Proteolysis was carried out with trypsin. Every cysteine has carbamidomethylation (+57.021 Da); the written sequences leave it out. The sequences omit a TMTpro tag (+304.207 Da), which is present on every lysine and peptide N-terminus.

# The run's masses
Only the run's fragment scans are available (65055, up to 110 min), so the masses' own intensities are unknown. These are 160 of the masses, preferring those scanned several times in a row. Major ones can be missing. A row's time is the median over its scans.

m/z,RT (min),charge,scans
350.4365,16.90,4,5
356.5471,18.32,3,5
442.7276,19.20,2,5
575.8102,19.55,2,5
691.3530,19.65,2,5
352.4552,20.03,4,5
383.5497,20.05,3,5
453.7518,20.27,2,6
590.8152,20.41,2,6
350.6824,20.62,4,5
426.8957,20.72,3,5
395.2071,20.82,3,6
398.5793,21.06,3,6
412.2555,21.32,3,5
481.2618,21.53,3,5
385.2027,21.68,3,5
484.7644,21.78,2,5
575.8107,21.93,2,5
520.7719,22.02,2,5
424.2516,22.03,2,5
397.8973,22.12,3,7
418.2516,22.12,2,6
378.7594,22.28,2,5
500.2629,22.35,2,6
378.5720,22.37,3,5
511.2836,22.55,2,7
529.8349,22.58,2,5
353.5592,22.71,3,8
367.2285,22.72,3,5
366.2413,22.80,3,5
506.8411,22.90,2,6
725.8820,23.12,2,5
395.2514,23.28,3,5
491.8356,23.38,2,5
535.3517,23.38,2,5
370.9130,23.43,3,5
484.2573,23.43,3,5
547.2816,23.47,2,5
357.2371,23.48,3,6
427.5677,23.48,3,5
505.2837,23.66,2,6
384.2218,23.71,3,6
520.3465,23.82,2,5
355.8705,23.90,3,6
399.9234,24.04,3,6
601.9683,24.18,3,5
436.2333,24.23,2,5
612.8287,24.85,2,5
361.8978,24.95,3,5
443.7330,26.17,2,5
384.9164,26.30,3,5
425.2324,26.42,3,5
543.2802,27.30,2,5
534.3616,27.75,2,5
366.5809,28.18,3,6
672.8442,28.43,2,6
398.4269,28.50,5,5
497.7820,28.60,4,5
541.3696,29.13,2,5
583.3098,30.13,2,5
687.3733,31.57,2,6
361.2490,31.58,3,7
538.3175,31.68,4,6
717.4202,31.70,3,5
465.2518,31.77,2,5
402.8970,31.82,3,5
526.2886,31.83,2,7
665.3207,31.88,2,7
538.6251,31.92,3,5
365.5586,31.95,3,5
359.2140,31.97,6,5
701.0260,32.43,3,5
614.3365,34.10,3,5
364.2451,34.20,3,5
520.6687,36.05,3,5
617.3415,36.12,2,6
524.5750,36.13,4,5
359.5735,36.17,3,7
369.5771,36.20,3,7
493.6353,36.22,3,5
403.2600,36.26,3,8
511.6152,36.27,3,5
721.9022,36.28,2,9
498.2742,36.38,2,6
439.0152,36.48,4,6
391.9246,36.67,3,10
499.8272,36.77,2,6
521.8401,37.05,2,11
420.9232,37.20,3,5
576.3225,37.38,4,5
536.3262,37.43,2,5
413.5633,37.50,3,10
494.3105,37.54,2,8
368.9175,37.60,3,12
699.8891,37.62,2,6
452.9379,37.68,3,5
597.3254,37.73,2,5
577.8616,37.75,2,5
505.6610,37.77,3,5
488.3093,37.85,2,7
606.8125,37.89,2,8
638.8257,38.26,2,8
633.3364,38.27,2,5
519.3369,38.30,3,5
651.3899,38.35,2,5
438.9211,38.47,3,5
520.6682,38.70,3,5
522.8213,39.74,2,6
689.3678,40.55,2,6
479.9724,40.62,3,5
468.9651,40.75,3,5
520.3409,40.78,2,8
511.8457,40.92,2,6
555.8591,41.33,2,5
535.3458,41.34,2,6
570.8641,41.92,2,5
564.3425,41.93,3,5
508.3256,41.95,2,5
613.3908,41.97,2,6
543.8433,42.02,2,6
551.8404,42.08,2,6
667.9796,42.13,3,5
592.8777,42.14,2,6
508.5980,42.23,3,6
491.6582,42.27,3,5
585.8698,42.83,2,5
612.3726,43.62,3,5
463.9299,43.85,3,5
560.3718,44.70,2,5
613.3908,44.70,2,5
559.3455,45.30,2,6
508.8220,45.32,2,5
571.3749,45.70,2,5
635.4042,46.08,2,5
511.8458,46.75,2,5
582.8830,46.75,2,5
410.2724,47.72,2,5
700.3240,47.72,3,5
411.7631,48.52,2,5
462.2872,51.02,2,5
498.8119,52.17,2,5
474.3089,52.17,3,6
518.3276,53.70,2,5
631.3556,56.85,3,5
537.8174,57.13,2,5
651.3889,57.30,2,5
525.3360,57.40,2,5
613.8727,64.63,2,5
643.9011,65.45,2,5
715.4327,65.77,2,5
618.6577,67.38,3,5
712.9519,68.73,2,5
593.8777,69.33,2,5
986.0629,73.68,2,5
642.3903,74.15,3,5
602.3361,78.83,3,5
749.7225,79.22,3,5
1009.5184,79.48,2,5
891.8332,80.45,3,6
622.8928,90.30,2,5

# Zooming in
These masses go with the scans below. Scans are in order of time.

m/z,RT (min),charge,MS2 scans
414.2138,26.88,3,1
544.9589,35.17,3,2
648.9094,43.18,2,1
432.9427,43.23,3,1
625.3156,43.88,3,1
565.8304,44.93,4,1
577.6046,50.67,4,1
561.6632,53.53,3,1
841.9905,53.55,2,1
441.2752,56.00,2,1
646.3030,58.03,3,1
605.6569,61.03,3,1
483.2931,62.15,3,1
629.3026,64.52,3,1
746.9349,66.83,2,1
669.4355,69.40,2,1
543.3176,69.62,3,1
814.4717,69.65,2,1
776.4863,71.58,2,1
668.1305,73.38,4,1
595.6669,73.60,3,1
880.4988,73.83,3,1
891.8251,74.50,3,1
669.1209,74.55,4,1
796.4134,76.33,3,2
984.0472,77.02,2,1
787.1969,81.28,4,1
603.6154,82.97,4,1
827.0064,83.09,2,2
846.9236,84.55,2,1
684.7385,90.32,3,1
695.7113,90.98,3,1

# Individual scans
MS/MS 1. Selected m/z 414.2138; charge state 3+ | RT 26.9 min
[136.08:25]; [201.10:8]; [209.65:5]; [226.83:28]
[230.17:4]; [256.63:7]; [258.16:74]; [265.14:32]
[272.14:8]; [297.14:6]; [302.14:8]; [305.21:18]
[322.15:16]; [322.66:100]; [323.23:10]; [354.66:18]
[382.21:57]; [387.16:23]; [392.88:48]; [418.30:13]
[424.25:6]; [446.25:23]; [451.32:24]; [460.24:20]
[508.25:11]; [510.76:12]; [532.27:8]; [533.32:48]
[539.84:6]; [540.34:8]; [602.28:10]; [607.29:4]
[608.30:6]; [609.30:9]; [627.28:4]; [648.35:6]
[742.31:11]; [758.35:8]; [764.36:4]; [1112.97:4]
First choice: IDDRDM[+15.9949]R (prob. 98%)
Assigned peaks: {"y2-CH4SO": 258.16, "y4-CH4SO++": 265.14, "y4++": 297.14, "whole tag": 305.21, "y2": 322.15, "y5-CH4SO++": 322.66, "y5++": 354.66, "p-CH4SO+++": 392.88, "b1": 418.30, "b5++": 460.24, "b2": 533.32, "b3": 648.35}

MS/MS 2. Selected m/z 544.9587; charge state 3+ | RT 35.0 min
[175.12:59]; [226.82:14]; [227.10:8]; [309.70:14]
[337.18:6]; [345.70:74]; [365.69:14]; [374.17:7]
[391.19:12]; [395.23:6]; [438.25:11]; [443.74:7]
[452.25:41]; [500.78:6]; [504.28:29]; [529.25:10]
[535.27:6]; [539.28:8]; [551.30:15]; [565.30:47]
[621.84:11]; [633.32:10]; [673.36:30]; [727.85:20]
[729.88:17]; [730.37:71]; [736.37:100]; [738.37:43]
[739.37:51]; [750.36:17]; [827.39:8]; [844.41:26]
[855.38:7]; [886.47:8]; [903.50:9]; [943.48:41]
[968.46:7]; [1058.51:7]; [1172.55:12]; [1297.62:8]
First choice: RNDVNPEITDR (prob. 99%)
Assigned peaks: {"y1": 175.12, "int. PE": 227.10, "b3-NH3++": 337.18, "b3++": 345.70, "y6++": 365.69, "y3-NH3": 374.17, "y3": 391.19, "b4++": 395.23, "b5-NH3++": 443.74, "b5++": 452.25, "b6++": 500.78, "y4": 504.28, "p-NH3+++": 539.28, "b7++": 565.30, "b8++": 621.84, "y5": 633.32, "b3-NH3": 673.36, "b10++": 729.88, "y6": 730.37, "y7-NH3": 827.39, "y7": 844.41, "b5-NH3": 886.47, "b5": 903.50, "y8": 943.48, "y9": 1058.51, "y10": 1172.55}

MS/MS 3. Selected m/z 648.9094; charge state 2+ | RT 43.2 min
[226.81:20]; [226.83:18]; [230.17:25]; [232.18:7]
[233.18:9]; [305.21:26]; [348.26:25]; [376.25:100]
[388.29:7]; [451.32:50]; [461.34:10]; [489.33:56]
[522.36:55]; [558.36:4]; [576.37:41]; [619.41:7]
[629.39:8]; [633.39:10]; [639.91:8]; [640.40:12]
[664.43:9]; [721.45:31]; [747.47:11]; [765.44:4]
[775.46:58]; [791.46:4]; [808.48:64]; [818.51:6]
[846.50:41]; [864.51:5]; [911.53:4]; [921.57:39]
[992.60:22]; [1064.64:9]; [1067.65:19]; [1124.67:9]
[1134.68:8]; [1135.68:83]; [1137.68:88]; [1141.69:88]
First choice: AISAQAK (prob. 95%)
Assigned peaks: {"whole tag": 305.21, "a1": 348.26, "b1": 376.25, "y1": 451.32, "a2": 461.34, "b2": 489.33, "y2": 522.36, "b3-H2O": 558.36, "b3": 576.37, "b4-H2O": 629.39, "y3-NH3": 633.39, "p-H2O++": 639.91, "p-NH3++": 640.40, "y4": 721.45, "a5": 747.47, "b5": 775.46, "y5-NH3": 791.46, "y5": 808.48, "a6": 818.51, "b6": 846.50, "y6": 921.57}

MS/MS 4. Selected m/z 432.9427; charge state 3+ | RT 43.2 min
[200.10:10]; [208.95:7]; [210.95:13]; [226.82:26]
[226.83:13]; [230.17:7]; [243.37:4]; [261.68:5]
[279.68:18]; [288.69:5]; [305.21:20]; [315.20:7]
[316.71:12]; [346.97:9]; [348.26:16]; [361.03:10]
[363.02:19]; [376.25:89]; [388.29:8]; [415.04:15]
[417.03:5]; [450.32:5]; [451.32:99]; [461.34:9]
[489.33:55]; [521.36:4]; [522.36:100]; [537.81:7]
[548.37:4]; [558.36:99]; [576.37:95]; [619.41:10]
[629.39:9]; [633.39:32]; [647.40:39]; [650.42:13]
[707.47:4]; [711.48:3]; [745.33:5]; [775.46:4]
The same neutral mass as scan 3, at another charge and at about the same time. Shared peaks include scan 3's b1, b2, b3, b5, y1 and y2.
First choice: AISAQAK (prob. 99%)
Assigned peaks: {"int. AQ": 200.10, "y2++": 261.68, "whole tag": 305.21, "a1": 348.26, "b1": 376.25, "y1": 451.32, "a2": 461.34, "b2": 489.33, "y2": 522.36, "a3": 548.37, "b3-H2O": 558.36, "b3": 576.37, "a4": 619.41, "b4-H2O": 629.39, "y3-NH3": 633.39, "b4": 647.40, "y3": 650.42, "b5": 775.46}

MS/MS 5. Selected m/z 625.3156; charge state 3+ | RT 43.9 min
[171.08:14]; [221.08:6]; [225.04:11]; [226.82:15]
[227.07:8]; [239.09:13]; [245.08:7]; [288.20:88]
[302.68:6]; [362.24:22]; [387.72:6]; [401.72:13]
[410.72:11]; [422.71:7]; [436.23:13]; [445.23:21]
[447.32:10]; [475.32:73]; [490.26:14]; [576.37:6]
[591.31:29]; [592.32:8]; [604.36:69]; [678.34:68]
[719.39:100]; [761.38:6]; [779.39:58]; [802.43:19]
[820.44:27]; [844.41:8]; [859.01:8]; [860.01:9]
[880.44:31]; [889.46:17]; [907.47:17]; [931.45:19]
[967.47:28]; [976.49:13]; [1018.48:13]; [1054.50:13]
First choice: GIEDTSSTTSTSDLR (prob. 99%)
Assigned peaks: {"int. ED-H2O": 227.07, "int. ED": 245.08, "y2": 288.20, "b1": 362.24, "a2": 447.32, "b2": 475.32, "y4": 490.26, "a3": 576.37, "y5": 591.31, "b3": 604.36, "y6": 678.34, "b4": 719.39, "y7-H2O": 761.38, "y7": 779.39, "b5-H2O": 802.43, "b5": 820.44, "y8": 880.44, "b6-H2O": 889.46, "b6": 907.47, "y9": 967.47, "b7-H2O": 976.49, "y10": 1054.50}

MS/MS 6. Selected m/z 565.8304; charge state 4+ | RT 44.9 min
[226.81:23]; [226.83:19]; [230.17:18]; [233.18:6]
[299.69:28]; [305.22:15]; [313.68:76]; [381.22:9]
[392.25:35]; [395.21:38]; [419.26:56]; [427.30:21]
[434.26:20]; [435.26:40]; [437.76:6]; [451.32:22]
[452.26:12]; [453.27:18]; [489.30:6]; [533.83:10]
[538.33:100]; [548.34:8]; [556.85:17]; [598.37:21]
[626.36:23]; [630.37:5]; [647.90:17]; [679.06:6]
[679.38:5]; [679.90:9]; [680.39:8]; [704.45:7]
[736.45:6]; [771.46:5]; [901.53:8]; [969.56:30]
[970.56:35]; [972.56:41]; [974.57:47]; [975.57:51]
First choice: SPHYIVM[+15.9949]NDKK (prob. 99%)
Assigned peaks: {"whole tag": 305.22, "b3++": 313.68, "b1": 392.25, "b4++": 395.21, "y1": 451.32, "b2": 489.30, "y4++": 556.85, "a3": 598.37, "b3": 626.36, "y5++": 630.37, "y6-CH4SO++": 647.90, "y6++": 679.90, "y7-CH4SO++": 704.45, "y7++": 736.45}

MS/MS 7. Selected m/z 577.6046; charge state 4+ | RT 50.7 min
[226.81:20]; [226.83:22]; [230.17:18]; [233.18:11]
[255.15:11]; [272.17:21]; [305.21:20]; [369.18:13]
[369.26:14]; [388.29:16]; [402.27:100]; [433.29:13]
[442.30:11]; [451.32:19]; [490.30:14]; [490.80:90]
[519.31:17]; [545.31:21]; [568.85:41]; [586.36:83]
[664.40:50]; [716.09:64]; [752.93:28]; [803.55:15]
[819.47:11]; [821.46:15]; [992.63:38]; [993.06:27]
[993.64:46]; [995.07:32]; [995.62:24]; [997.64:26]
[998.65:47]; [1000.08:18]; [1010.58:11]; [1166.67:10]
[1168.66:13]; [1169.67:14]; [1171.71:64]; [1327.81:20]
First choice: KQN[+0.9840]GVPGVDVKPR (prob. 99%)
Assigned peaks: {"y2-NH3": 255.15, "y2": 272.17, "whole tag": 305.21, "int. N[+0.9840]GVP": 369.18, "b1++": 369.26, "y4++": 402.27, "b2++": 433.29, "b3++": 490.80, "b4++": 519.31, "b5++": 568.85, "y8++": 586.36, "y10++": 664.40, "b9++": 752.93, "y4": 803.55, "y8": 1171.71, "y10": 1327.81}

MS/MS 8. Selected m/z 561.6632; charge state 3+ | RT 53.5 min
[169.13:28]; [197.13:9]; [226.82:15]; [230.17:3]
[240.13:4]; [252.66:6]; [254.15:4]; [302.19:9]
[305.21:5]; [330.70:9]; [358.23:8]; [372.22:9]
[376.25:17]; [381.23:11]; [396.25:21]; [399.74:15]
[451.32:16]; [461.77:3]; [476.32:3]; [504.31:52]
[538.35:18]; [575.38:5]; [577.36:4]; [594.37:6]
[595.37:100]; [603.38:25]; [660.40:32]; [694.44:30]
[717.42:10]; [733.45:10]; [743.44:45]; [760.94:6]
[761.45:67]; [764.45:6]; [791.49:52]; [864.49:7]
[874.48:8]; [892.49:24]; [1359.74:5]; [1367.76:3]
First choice: AQVGTMPVGSK (prob. 99%)
Assigned peaks: {"int. PV-CO": 169.13, "int. PV": 197.13, "int. PVG": 254.15, "whole tag": 305.21, "b1": 376.25, "y5++": 396.25, "y1": 451.32, "y6++": 461.77, "a2": 476.32, "b2": 504.31, "y2": 538.35, "a3": 575.38, "y3-H2O": 577.36, "y3": 595.37, "b3": 603.38, "b4": 660.40, "y4": 694.44, "a5": 733.45, "b5-H2O": 743.44, "b5": 761.45, "y5": 791.49, "a6": 864.49, "b6-H2O": 874.48, "b6": 892.49}

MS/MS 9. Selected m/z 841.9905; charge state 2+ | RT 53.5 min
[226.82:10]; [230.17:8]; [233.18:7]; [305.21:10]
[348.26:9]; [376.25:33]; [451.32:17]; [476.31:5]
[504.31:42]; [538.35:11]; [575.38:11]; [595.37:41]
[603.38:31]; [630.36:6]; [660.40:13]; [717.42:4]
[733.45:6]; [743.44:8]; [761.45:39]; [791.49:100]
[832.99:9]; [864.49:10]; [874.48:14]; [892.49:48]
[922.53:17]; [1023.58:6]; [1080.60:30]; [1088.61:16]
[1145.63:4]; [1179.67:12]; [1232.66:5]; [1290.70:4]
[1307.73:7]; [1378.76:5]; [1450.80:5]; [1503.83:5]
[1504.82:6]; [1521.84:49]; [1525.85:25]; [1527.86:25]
Same neutral mass as scan 8, at another charge and at about the same time. The peaks in common include that scan's b3, b4, b5, b6, y1, y2, y3 and y5.
First choice: AQVGTMPVGSK (prob. 99%)
Assigned peaks: {"whole tag": 305.21, "a1": 348.26, "b1": 376.25, "y1": 451.32, "a2": 476.31, "b2": 504.31, "y2": 538.35, "a3": 575.38, "y3": 595.37, "b3": 603.38, "b4": 660.40, "a5": 733.45, "b5-H2O": 743.44, "b5": 761.45, "y5": 791.49, "p-H2O++": 832.99, "a6": 864.49, "b6-H2O": 874.48, "b6": 892.49, "y6": 922.53, "y7": 1023.58, "y8": 1080.60, "b8": 1088.61, "b9": 1145.63, "y9": 1179.67, "b10": 1232.66, "y10-NH3": 1290.70, "y10": 1307.73}

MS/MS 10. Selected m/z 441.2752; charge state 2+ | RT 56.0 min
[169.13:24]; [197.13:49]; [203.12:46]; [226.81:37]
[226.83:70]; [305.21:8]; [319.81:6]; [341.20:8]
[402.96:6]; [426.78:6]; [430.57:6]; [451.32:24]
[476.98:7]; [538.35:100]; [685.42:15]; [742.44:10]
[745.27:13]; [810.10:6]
First choice: no confident match

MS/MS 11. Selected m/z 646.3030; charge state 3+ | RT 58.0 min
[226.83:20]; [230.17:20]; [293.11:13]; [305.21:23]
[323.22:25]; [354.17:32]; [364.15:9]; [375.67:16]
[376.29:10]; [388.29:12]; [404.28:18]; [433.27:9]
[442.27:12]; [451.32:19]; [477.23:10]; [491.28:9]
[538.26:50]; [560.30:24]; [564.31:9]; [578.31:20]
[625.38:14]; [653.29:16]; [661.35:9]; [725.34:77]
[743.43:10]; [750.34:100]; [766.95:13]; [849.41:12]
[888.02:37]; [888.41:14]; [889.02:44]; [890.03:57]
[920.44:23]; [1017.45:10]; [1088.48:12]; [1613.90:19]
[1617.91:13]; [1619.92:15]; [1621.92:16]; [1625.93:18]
First choice: EGSM[+15.9949]YEAVPDFSER (prob. 99%)
Assigned peaks: {"int. YE": 293.11, "whole tag": 305.21, "int. YEA": 364.15, "y6++": 375.67, "b2": 491.28, "y4": 538.26, "b3-H2O": 560.30, "b3": 578.31, "y5": 653.29, "b4-CH4SO": 661.35, "b4": 725.34, "y6": 750.34, "y7": 849.41, "b5": 888.41, "y8": 920.44, "b6": 1017.45, "b7": 1088.48}

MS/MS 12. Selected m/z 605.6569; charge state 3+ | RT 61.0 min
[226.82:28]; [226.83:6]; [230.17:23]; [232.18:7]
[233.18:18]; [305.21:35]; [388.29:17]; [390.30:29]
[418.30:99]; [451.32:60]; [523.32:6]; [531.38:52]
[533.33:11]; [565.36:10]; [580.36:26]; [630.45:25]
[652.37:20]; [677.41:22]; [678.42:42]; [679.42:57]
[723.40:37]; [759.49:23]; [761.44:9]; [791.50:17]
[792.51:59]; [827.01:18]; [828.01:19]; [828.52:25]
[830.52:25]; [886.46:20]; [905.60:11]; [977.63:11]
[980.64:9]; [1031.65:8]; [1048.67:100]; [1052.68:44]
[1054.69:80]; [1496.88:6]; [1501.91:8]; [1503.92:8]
First choice: FAEAYYNSNK (prob. 90%)
Assigned peaks: {"whole tag": 305.21, "y1": 451.32, "b2": 523.32, "y2": 565.36, "b3": 652.37, "b4": 723.40, "b5": 886.46}

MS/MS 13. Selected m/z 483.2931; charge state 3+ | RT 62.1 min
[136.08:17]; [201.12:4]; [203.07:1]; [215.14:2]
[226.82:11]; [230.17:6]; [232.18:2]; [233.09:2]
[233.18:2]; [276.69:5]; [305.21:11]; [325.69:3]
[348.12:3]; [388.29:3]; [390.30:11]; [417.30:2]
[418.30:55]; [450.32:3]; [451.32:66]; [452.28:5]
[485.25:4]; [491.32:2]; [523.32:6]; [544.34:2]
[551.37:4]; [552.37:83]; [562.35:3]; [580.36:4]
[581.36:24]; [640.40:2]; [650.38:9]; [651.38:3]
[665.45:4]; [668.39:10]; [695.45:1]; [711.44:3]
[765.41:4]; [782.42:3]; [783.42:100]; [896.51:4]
First choice: IYSDITK (prob. 99%)
Assigned peaks: {"immonium Y": 136.08, "int. SD": 203.07, "int. IT": 215.14, "y2++": 276.69, "whole tag": 305.21, "a1": 390.30, "b1": 418.30, "y1": 451.32, "y2": 552.37, "b2": 581.36, "a3": 640.40, "b3-H2O": 650.38, "y3": 665.45, "b3": 668.39, "b4-H2O": 765.41, "b4": 783.42, "b5": 896.51}

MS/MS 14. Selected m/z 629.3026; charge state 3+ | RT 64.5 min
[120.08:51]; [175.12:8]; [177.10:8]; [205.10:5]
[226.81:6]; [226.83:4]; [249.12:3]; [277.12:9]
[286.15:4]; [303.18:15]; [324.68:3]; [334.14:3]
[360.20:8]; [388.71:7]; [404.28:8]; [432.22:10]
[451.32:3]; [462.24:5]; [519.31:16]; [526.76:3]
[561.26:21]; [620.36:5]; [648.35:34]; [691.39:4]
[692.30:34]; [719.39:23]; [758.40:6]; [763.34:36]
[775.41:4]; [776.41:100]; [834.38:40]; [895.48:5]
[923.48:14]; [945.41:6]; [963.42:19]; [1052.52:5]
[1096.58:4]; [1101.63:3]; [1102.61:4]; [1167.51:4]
First choice: VDEAGFEAAMEEQR (prob. 99%)
Assigned peaks: {"immonium F": 120.08, "y1": 175.12, "int. GF-CO": 177.10, "int. GF": 205.10, "int. FE-CO": 249.12, "int. FE": 277.12, "y2-NH3": 286.15, "y2": 303.18, "int. GFE": 334.14, "b1": 404.28, "y3": 432.22, "b2": 519.31, "y4": 561.26, "a3": 620.36, "b3": 648.35, "a4": 691.39, "y5": 692.30, "b4": 719.39, "b5-H2O": 758.40, "y6": 763.34, "b5": 776.41, "y7": 834.38, "a6": 895.48, "b6": 923.48, "y8-H2O": 945.41, "y8": 963.42, "b7": 1052.52, "y10": 1167.51}

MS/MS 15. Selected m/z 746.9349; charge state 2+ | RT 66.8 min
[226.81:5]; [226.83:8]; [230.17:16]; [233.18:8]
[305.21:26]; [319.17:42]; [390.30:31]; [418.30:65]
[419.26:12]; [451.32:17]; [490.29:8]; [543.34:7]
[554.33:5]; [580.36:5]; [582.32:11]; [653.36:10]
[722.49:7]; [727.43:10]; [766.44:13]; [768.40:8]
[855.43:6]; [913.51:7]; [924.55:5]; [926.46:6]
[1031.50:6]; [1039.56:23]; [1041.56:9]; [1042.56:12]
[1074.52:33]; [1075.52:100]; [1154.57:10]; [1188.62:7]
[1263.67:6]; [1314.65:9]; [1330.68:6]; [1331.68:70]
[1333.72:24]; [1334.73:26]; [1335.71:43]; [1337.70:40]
First choice: GQYLFEK (prob. 90%)
Assigned peaks: {"whole tag": 305.21, "y1": 451.32, "b2": 490.29, "y2": 580.36, "b3": 653.36, "y3": 727.43, "b4": 766.44, "b5": 913.51, "b6": 1042.56}
Another precursor seems to contribute: NYWSALDSDKK [z=3] - b2 582.32, b3 768.40, b4 855.43, b5 926.46, b7 1154.57

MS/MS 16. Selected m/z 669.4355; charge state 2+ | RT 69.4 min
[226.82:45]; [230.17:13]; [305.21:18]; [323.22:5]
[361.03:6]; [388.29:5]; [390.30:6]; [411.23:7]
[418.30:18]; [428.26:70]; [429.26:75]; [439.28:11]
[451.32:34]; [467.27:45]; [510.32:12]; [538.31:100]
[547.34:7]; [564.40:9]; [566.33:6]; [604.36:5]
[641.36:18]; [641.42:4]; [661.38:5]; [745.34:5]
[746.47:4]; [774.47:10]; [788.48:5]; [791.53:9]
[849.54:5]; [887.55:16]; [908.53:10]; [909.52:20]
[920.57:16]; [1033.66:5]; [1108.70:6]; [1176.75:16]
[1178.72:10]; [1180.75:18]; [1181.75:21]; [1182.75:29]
First choice: LEGGLLK (prob. 99%)
Assigned peaks: {"whole tag": 305.21, "a1": 390.30, "b1": 418.30, "y1": 451.32, "b2": 547.34, "y2": 564.40, "b3": 604.36, "b4": 661.38, "a5": 746.47, "b5": 774.47, "y5": 791.53, "b6": 887.55, "y6": 920.57}

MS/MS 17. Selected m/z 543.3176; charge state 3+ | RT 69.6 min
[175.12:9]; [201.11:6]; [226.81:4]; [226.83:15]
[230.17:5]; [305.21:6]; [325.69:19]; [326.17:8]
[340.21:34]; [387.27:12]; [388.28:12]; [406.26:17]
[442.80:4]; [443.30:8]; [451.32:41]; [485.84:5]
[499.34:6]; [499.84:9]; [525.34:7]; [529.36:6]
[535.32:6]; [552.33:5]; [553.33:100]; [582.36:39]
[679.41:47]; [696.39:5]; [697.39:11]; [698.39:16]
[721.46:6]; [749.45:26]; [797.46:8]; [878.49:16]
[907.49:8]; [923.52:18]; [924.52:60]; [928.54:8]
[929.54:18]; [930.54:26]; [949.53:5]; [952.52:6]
First choice: TFPVEAPMK (prob. 99%)
Assigned peaks: {"whole tag": 305.21, "int. PVE": 326.17, "y3++": 340.21, "b1": 406.26, "y1": 451.32, "a2": 525.34, "b2-H2O": 535.32, "b2": 553.33, "y2": 582.36, "y3": 679.41, "a4": 721.46, "b4": 749.45, "b5": 878.49, "b6": 949.53}

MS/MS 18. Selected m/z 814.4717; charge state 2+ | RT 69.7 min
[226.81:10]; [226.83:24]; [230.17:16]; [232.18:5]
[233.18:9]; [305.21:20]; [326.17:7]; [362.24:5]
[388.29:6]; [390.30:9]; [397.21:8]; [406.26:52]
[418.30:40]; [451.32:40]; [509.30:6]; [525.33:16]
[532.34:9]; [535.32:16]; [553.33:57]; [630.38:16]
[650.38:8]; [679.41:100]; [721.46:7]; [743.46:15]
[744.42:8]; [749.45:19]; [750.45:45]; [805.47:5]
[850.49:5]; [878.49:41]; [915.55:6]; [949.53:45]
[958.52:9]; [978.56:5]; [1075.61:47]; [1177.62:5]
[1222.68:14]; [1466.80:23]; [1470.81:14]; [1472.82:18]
The same neutral mass as scan 17, at another charge and at about the same time. The peaks in common include that scan's b1, b2, b4, b5, b6, y1 and y3.
First choice: TFPVEAPMK (prob. 99%)
Assigned peaks: {"whole tag": 305.21, "int. PVE": 326.17, "int. PVEA": 397.21, "b1": 406.26, "y1": 451.32, "a2": 525.33, "b2-H2O": 535.32, "b2": 553.33, "b3": 650.38, "y3": 679.41, "a4": 721.46, "b4": 749.45, "y4": 750.45, "p-H2O++": 805.47, "a5": 850.49, "b5": 878.49, "b6": 949.53, "y6": 978.56, "y7": 1075.61, "b8": 1177.62, "y8": 1222.68}

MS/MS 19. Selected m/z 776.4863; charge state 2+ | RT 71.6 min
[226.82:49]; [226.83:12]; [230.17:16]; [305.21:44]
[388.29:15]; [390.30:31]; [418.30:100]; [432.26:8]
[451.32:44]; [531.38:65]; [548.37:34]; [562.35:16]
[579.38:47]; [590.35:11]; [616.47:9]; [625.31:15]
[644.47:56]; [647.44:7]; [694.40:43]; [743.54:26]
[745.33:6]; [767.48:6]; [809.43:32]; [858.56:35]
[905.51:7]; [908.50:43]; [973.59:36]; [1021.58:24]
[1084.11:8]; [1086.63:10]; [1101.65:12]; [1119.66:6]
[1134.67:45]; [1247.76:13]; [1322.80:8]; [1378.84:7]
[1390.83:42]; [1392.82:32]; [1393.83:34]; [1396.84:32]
First choice: ILIVDDQK (prob. 99%)
Assigned peaks: {"whole tag": 305.21, "a1": 390.30, "b1": 418.30, "y1": 451.32, "b2": 531.38, "y2-NH3": 562.35, "y2": 579.38, "a3": 616.47, "b3": 644.47, "y3": 694.40, "b4": 743.54, "p-H2O++": 767.48, "y4": 809.43, "b5": 858.56, "y5": 908.50, "b6": 973.59, "y6": 1021.58, "b7": 1101.65, "y7": 1134.67}

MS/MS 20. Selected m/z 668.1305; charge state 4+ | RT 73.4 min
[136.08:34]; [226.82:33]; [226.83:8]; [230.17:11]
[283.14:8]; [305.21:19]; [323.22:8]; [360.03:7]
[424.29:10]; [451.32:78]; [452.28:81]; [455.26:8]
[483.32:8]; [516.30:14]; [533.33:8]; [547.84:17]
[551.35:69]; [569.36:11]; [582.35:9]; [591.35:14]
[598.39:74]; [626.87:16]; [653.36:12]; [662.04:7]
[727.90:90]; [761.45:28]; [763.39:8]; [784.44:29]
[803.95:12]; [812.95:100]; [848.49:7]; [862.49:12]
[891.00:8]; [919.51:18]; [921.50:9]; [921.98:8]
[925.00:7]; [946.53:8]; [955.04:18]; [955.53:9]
First choice: LDKESASDLGVGGAYFK (prob. 99%)
Assigned peaks: {"immonium Y": 136.08, "whole tag": 305.21, "y1": 451.32, "b3++": 483.32, "b2": 533.33, "b4++": 547.84, "b5-H2O++": 582.35, "b5++": 591.35, "y2": 598.39, "b6++": 626.87, "b8++": 727.90, "y3": 761.45, "b9++": 784.44, "b10-H2O++": 803.95, "b10++": 812.95, "b11++": 862.49, "b12++": 891.00, "b13++": 919.51, "y6": 946.53, "b14++": 955.04}

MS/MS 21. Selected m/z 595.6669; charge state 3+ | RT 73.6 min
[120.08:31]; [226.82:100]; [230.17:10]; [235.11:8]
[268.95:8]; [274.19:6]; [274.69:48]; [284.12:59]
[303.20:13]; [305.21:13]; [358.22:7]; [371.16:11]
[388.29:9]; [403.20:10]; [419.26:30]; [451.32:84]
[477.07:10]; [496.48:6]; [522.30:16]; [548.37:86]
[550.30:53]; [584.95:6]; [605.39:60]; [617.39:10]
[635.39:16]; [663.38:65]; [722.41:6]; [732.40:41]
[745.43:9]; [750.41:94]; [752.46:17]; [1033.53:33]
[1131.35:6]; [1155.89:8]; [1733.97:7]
First choice: NMLSPADFGPK (prob. 99%)
Assigned peaks: {"immonium F": 120.08, "y2++": 274.69, "int. PAD": 284.12, "y3++": 303.20, "whole tag": 305.21, "int. SPAD": 371.16, "b1": 419.26, "y1": 451.32, "a2": 522.30, "y2": 548.37, "b2": 550.30, "y3": 605.39, "a3": 635.39, "b3": 663.38, "a4": 722.41, "b4-H2O": 732.40, "b4": 750.41, "y4": 752.46, "b7": 1033.53}

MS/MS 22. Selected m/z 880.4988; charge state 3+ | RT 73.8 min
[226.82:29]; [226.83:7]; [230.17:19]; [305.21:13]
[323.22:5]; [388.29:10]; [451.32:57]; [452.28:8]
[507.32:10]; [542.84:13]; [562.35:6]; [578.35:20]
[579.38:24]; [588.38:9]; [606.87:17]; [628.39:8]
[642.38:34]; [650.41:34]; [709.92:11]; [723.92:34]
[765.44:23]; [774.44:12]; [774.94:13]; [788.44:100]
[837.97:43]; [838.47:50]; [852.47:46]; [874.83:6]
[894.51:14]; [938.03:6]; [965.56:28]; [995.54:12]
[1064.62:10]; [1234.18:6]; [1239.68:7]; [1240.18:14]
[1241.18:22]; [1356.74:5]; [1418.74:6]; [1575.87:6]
First choice: FKEAAGAYEVLSDAQK (prob. 99%)
Assigned peaks: {"whole tag": 305.21, "y1": 451.32, "b1": 452.28, "b3++": 507.32, "b4++": 542.84, "y2-NH3": 562.35, "b5++": 578.35, "y2": 579.38, "b6++": 606.87, "b7++": 642.38, "y3": 650.41, "b8++": 723.92, "y4": 765.44, "b9++": 788.44, "b10++": 837.97, "b10++ iso1": 838.47, "y5": 852.47, "p-NH3+++": 874.83, "b11++": 894.51, "b12++": 938.03, "y6": 965.56, "b13++": 995.54, "y7": 1064.62, "y9": 1356.74, "b9": 1575.87}

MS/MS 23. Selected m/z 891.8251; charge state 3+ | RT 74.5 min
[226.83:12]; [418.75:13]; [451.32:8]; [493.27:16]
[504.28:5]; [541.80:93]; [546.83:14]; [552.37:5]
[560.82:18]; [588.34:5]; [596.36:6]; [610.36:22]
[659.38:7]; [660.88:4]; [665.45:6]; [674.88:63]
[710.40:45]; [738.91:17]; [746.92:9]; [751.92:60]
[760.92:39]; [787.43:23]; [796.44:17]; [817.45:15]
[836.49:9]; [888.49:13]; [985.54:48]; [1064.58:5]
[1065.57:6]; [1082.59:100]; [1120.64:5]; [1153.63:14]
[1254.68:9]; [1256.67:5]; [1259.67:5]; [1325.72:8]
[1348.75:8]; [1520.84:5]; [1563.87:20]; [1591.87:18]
First choice: FRIDGNLVEATAPPAGTAAAIASR (prob. 99%)
Assigned peaks: {"b4++": 418.75, "y11++": 493.27, "b6++": 504.28, "y12++": 541.80, "b7++": 560.82, "y6": 588.34, "b8++": 610.36, "y7": 659.38, "b9++": 674.88, "b10++": 710.40, "b11-H2O++": 751.92, "b11++": 760.92, "b12-H2O++": 787.43, "b12++": 796.44, "y9": 817.45, "b4": 836.49, "y10": 888.49, "y11": 985.54, "y12-H2O": 1064.58, "y12-NH3": 1065.57, "y12": 1082.59, "b7": 1120.64, "y13": 1153.63, "y14": 1254.68, "y15": 1325.72, "b9": 1348.75, "b11": 1520.84, "a12": 1563.87, "b12": 1591.87}

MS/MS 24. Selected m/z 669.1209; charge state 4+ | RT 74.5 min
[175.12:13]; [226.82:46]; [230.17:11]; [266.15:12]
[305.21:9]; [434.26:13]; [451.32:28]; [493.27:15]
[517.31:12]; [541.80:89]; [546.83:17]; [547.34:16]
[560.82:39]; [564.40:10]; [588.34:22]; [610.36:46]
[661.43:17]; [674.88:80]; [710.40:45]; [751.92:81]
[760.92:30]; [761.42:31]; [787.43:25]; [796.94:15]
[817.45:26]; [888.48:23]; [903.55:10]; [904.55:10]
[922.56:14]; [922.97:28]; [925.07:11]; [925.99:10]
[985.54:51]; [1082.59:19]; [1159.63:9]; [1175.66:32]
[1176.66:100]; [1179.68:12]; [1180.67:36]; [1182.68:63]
Same neutral mass as scan 23, at another charge and at about the same time. Shared peaks include that scan's b11++, y6, y9, y10, y11, y11++, y12 and y12++.
First choice: FRIDGNLVEATAPPAGTAAAIASR (prob. 99%)
Assigned peaks: {"y1": 175.12, "int. APP": 266.15, "whole tag": 305.21, "y11++": 493.27, "y5": 517.31, "y12++": 541.80, "b7++": 560.82, "y6": 588.34, "b8++": 610.36, "b9++": 674.88, "b10++": 710.40, "b11-H2O++": 751.92, "b11++": 760.92, "b11++ iso1": 761.42, "b12-H2O++": 787.43, "y9": 817.45, "y10": 888.48, "y11": 985.54, "y12": 1082.59}

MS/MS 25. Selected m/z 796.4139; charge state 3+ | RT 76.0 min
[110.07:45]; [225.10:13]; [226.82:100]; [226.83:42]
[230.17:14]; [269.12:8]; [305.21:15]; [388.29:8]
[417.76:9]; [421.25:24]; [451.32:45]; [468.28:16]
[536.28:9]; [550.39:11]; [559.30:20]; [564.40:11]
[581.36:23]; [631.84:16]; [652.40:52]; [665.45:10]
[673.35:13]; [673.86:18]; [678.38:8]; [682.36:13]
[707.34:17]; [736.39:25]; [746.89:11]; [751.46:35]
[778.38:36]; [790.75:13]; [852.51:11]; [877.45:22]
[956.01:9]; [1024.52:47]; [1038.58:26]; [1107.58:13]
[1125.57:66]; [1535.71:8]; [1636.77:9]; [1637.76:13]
First choice: YLAVTADSHTFVAGNDVFR (prob. 99%)
Assigned peaks: {"immonium H": 110.07, "int. SH": 225.10, "whole tag": 305.21, "y3": 421.25, "b1": 468.28, "y4": 536.28, "b2": 581.36, "b9++": 631.84, "b3": 652.40, "b10-H2O++": 673.35, "b10-H2O++ iso1": 673.86, "b10++": 682.36, "y6": 707.34, "b11-H2O++": 746.89, "b4": 751.46, "y7": 778.38, "p-NH3+++": 790.75, "b5": 852.51, "y8": 877.45, "y9": 1024.52, "b7": 1038.58, "y10": 1125.57, "y14": 1535.71, "y15": 1636.77}

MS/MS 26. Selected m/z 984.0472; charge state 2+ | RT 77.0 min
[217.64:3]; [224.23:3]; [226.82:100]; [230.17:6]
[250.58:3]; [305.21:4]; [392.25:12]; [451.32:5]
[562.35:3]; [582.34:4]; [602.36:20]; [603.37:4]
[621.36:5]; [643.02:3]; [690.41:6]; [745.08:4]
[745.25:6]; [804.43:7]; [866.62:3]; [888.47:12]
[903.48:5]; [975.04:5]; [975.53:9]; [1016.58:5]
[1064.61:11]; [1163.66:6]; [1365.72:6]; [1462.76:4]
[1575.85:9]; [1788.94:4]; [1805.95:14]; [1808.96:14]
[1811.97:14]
First choice: SLGQNFLVSDTVINR (prob. 99%)
Assigned peaks: {"whole tag": 305.21, "b1": 392.25, "b3": 562.35, "y5": 602.36, "b4": 690.41, "y7": 804.43, "y8": 903.48, "p-H2O++": 975.04, "p-NH3++": 975.53, "y9": 1016.58, "b7": 1064.61, "b8": 1163.66, "b10": 1365.72, "y13": 1462.76, "y14": 1575.85}

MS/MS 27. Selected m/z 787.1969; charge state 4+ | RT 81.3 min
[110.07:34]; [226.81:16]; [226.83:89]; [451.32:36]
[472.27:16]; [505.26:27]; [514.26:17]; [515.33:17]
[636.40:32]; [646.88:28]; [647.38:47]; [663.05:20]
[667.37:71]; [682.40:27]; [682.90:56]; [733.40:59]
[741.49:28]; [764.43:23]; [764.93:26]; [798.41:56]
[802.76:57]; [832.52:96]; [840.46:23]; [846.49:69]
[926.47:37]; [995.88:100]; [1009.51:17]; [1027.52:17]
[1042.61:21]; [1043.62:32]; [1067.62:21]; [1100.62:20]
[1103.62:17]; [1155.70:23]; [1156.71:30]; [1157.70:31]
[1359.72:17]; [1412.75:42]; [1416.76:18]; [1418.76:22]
First choice: TKESDKWGAASSEDLLAVIGR (prob. 60%) / something else (prob. 40%)
Assigned peaks: {"y5": 515.33, "b10+++": 663.05, "y7": 741.49}
Another precursor seems to contribute: ELADIPVLHAYPVGQK [z=3] - y1 451.32, y3 636.40, b4 733.40, y5 832.52, b5 846.49, b7 1042.61

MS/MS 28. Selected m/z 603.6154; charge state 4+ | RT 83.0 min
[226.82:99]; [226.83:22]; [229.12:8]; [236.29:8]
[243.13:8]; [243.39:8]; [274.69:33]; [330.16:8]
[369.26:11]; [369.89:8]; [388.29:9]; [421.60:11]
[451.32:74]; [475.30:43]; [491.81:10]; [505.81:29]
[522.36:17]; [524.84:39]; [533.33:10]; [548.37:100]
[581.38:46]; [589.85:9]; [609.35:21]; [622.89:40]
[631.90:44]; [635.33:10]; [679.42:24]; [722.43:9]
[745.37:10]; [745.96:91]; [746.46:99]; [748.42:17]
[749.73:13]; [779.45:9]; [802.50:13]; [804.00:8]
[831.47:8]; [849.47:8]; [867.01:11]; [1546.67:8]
First choice: KPDVLTLDIEMPK (prob. 90%) / KPDVITLDIEMPK (prob. 10%)
I/L variants: identical fragment masses.
Assigned peaks under the best match: {"int. LD": 229.12, "int. IE": 243.13, "y2++": 274.69, "int. TLD": 330.16, "b1++": 369.26, "y1": 451.32, "b3++": 475.30, "b4++": 524.84, "y2": 548.37, "b5++": 581.38, "b6-H2O++": 622.89, "b6++": 631.90, "b8++": 745.96, "b8++ iso1": 746.46, "b9++": 802.50, "b10++": 867.01}

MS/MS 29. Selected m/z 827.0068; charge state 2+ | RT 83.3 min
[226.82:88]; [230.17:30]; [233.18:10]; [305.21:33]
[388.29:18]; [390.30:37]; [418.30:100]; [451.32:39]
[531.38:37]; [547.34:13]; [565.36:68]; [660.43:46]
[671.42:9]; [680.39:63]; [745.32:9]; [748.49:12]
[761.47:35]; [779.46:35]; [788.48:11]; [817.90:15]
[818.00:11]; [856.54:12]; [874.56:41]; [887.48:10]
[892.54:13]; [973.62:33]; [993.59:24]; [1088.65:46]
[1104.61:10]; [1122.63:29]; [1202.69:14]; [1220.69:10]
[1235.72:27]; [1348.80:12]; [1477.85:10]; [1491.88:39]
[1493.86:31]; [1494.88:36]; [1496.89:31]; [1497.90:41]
First choice: LIETLVDNK (prob. 99%)
Assigned peaks: {"whole tag": 305.21, "a1": 390.30, "b1": 418.30, "y1": 451.32, "b2": 531.38, "y2": 565.36, "b3": 660.43, "y3": 680.39, "b4": 761.47, "y4": 779.46, "p-H2O++": 818.00, "b5-H2O": 856.54, "b5": 874.56, "y5": 892.54, "b6": 973.62, "y6": 993.59, "b7": 1088.65, "y7": 1122.63, "b8": 1202.69, "y8": 1235.72}

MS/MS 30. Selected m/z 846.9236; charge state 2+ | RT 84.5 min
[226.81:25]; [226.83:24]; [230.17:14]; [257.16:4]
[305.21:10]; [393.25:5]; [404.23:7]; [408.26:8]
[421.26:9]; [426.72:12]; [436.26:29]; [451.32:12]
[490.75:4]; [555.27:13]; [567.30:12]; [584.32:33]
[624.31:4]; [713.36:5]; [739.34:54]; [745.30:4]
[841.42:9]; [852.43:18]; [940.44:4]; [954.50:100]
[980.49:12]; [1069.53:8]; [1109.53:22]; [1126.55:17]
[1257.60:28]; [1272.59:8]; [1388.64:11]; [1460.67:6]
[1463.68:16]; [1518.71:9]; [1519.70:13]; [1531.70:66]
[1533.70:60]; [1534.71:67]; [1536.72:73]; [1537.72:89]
First choice: MMGDIQEYFVR (prob. 99%)
Assigned peaks: {"y2-NH3": 257.16, "whole tag": 305.21, "y3-NH3": 404.23, "a1": 408.26, "y3": 421.26, "b1": 436.26, "y9-NH3++": 555.27, "b2": 567.30, "y4": 584.32, "b3": 624.31, "y5": 713.36, "b4": 739.34, "y6": 841.42, "b5": 852.43, "y7": 954.50, "b6": 980.49, "y8": 1069.53, "b7": 1109.53, "y9": 1126.55, "y10": 1257.60, "b8": 1272.59}

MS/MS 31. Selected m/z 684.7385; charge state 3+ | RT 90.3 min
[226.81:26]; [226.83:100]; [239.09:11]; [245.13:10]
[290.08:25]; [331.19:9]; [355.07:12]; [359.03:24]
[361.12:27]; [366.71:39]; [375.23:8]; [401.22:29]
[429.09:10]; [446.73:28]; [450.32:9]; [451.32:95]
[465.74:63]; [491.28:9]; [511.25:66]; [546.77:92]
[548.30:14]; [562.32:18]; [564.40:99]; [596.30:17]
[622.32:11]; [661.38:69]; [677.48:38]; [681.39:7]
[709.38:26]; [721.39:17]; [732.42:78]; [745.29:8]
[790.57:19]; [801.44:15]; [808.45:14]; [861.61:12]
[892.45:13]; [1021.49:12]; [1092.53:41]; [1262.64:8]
First choice: GEGIACEAVALLIK (prob. 99%)
Assigned peaks: {"int. CE": 290.08, "int. ACE": 361.12, "y1": 451.32, "b2": 491.28, "b3": 548.30, "y2": 564.40, "b4": 661.38, "y3": 677.48, "b5": 732.42, "y4": 790.57, "y5": 861.61, "b6": 892.45, "b7": 1021.49, "b8": 1092.53, "b10": 1262.64}

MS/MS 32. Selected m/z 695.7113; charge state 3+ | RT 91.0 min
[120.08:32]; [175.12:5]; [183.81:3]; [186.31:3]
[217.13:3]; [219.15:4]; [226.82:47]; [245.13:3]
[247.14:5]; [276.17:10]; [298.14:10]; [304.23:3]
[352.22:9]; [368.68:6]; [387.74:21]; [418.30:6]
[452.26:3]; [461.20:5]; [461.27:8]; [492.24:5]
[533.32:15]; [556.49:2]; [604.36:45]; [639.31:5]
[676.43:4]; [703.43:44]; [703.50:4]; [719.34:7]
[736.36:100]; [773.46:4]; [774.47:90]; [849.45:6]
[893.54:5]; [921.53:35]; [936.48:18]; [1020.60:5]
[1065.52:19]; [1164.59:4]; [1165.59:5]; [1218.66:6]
First choice: IDAVAFVESIPFSETR (prob. 99%)
Assigned peaks: {"immonium F": 120.08, "y1": 175.12, "int. PF-CO": 217.13, "int. FV-CO": 219.15, "int. PF": 245.13, "int. FV": 247.14, "y2": 276.17, "y6++": 368.68, "b1": 418.30, "int. PFSE": 461.20, "y4": 492.24, "b2": 533.32, "b3": 604.36, "y5": 639.31, "b4": 703.43, "y6-NH3": 719.34, "y6": 736.36, "b5": 774.47, "y7": 849.45, "a6": 893.54, "b6": 921.53, "y8": 936.48, "b7": 1020.60, "y9": 1065.52, "y10": 1164.59, "y10 iso1": 1165.59, "b9-H2O": 1218.66}

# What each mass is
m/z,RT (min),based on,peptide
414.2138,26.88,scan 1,IDDRDM[+15.9949]R
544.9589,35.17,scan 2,RNDVNPEITDR
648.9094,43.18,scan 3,AISAQAK
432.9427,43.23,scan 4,AISAQAK
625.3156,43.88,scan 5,GIEDTSSTTSTSDLR
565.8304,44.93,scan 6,SPHYIVM[+15.9949]NDKK
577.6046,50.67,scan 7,KQN[+0.9840]GVPGVDVKPR
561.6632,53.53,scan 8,AQVGTMPVGSK
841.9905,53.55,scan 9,AQVGTMPVGSK
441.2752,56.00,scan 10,no label
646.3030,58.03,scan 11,EGSM[+15.9949]YEAVPDFSER
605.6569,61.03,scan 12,FAEAYYNSNK
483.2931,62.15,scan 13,IYSDITK
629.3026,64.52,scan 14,VDEAGFEAAMEEQR
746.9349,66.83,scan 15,GQYLFEK
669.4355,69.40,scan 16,LEGGLLK
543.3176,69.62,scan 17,TFPVEAPMK
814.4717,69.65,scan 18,TFPVEAPMK
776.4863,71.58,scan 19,ILIVDDQK
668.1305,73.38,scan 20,LDKESASDLGVGGAYFK
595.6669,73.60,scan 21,NMLSPADFGPK
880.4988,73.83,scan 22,FKEAAGAYEVLSDAQK
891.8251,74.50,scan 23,FRIDGNLVEATAPPAGTAAAIASR
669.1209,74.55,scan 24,FRIDGNLVEATAPPAGTAAAIASR
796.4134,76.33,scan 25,YLAVTADSHTFVAGNDVFR
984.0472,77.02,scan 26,SLGQNFLVSDTVINR
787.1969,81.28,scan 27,TKESDKWGAASSEDLLAVIGR (uncertain)
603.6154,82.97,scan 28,KPDVLTLDIEMPK
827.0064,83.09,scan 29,LIETLVDNK
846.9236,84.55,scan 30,MMGDIQEYFVR
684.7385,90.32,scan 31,GEGIACEAVALLIK
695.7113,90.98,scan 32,IDAVAFVESIPFSETR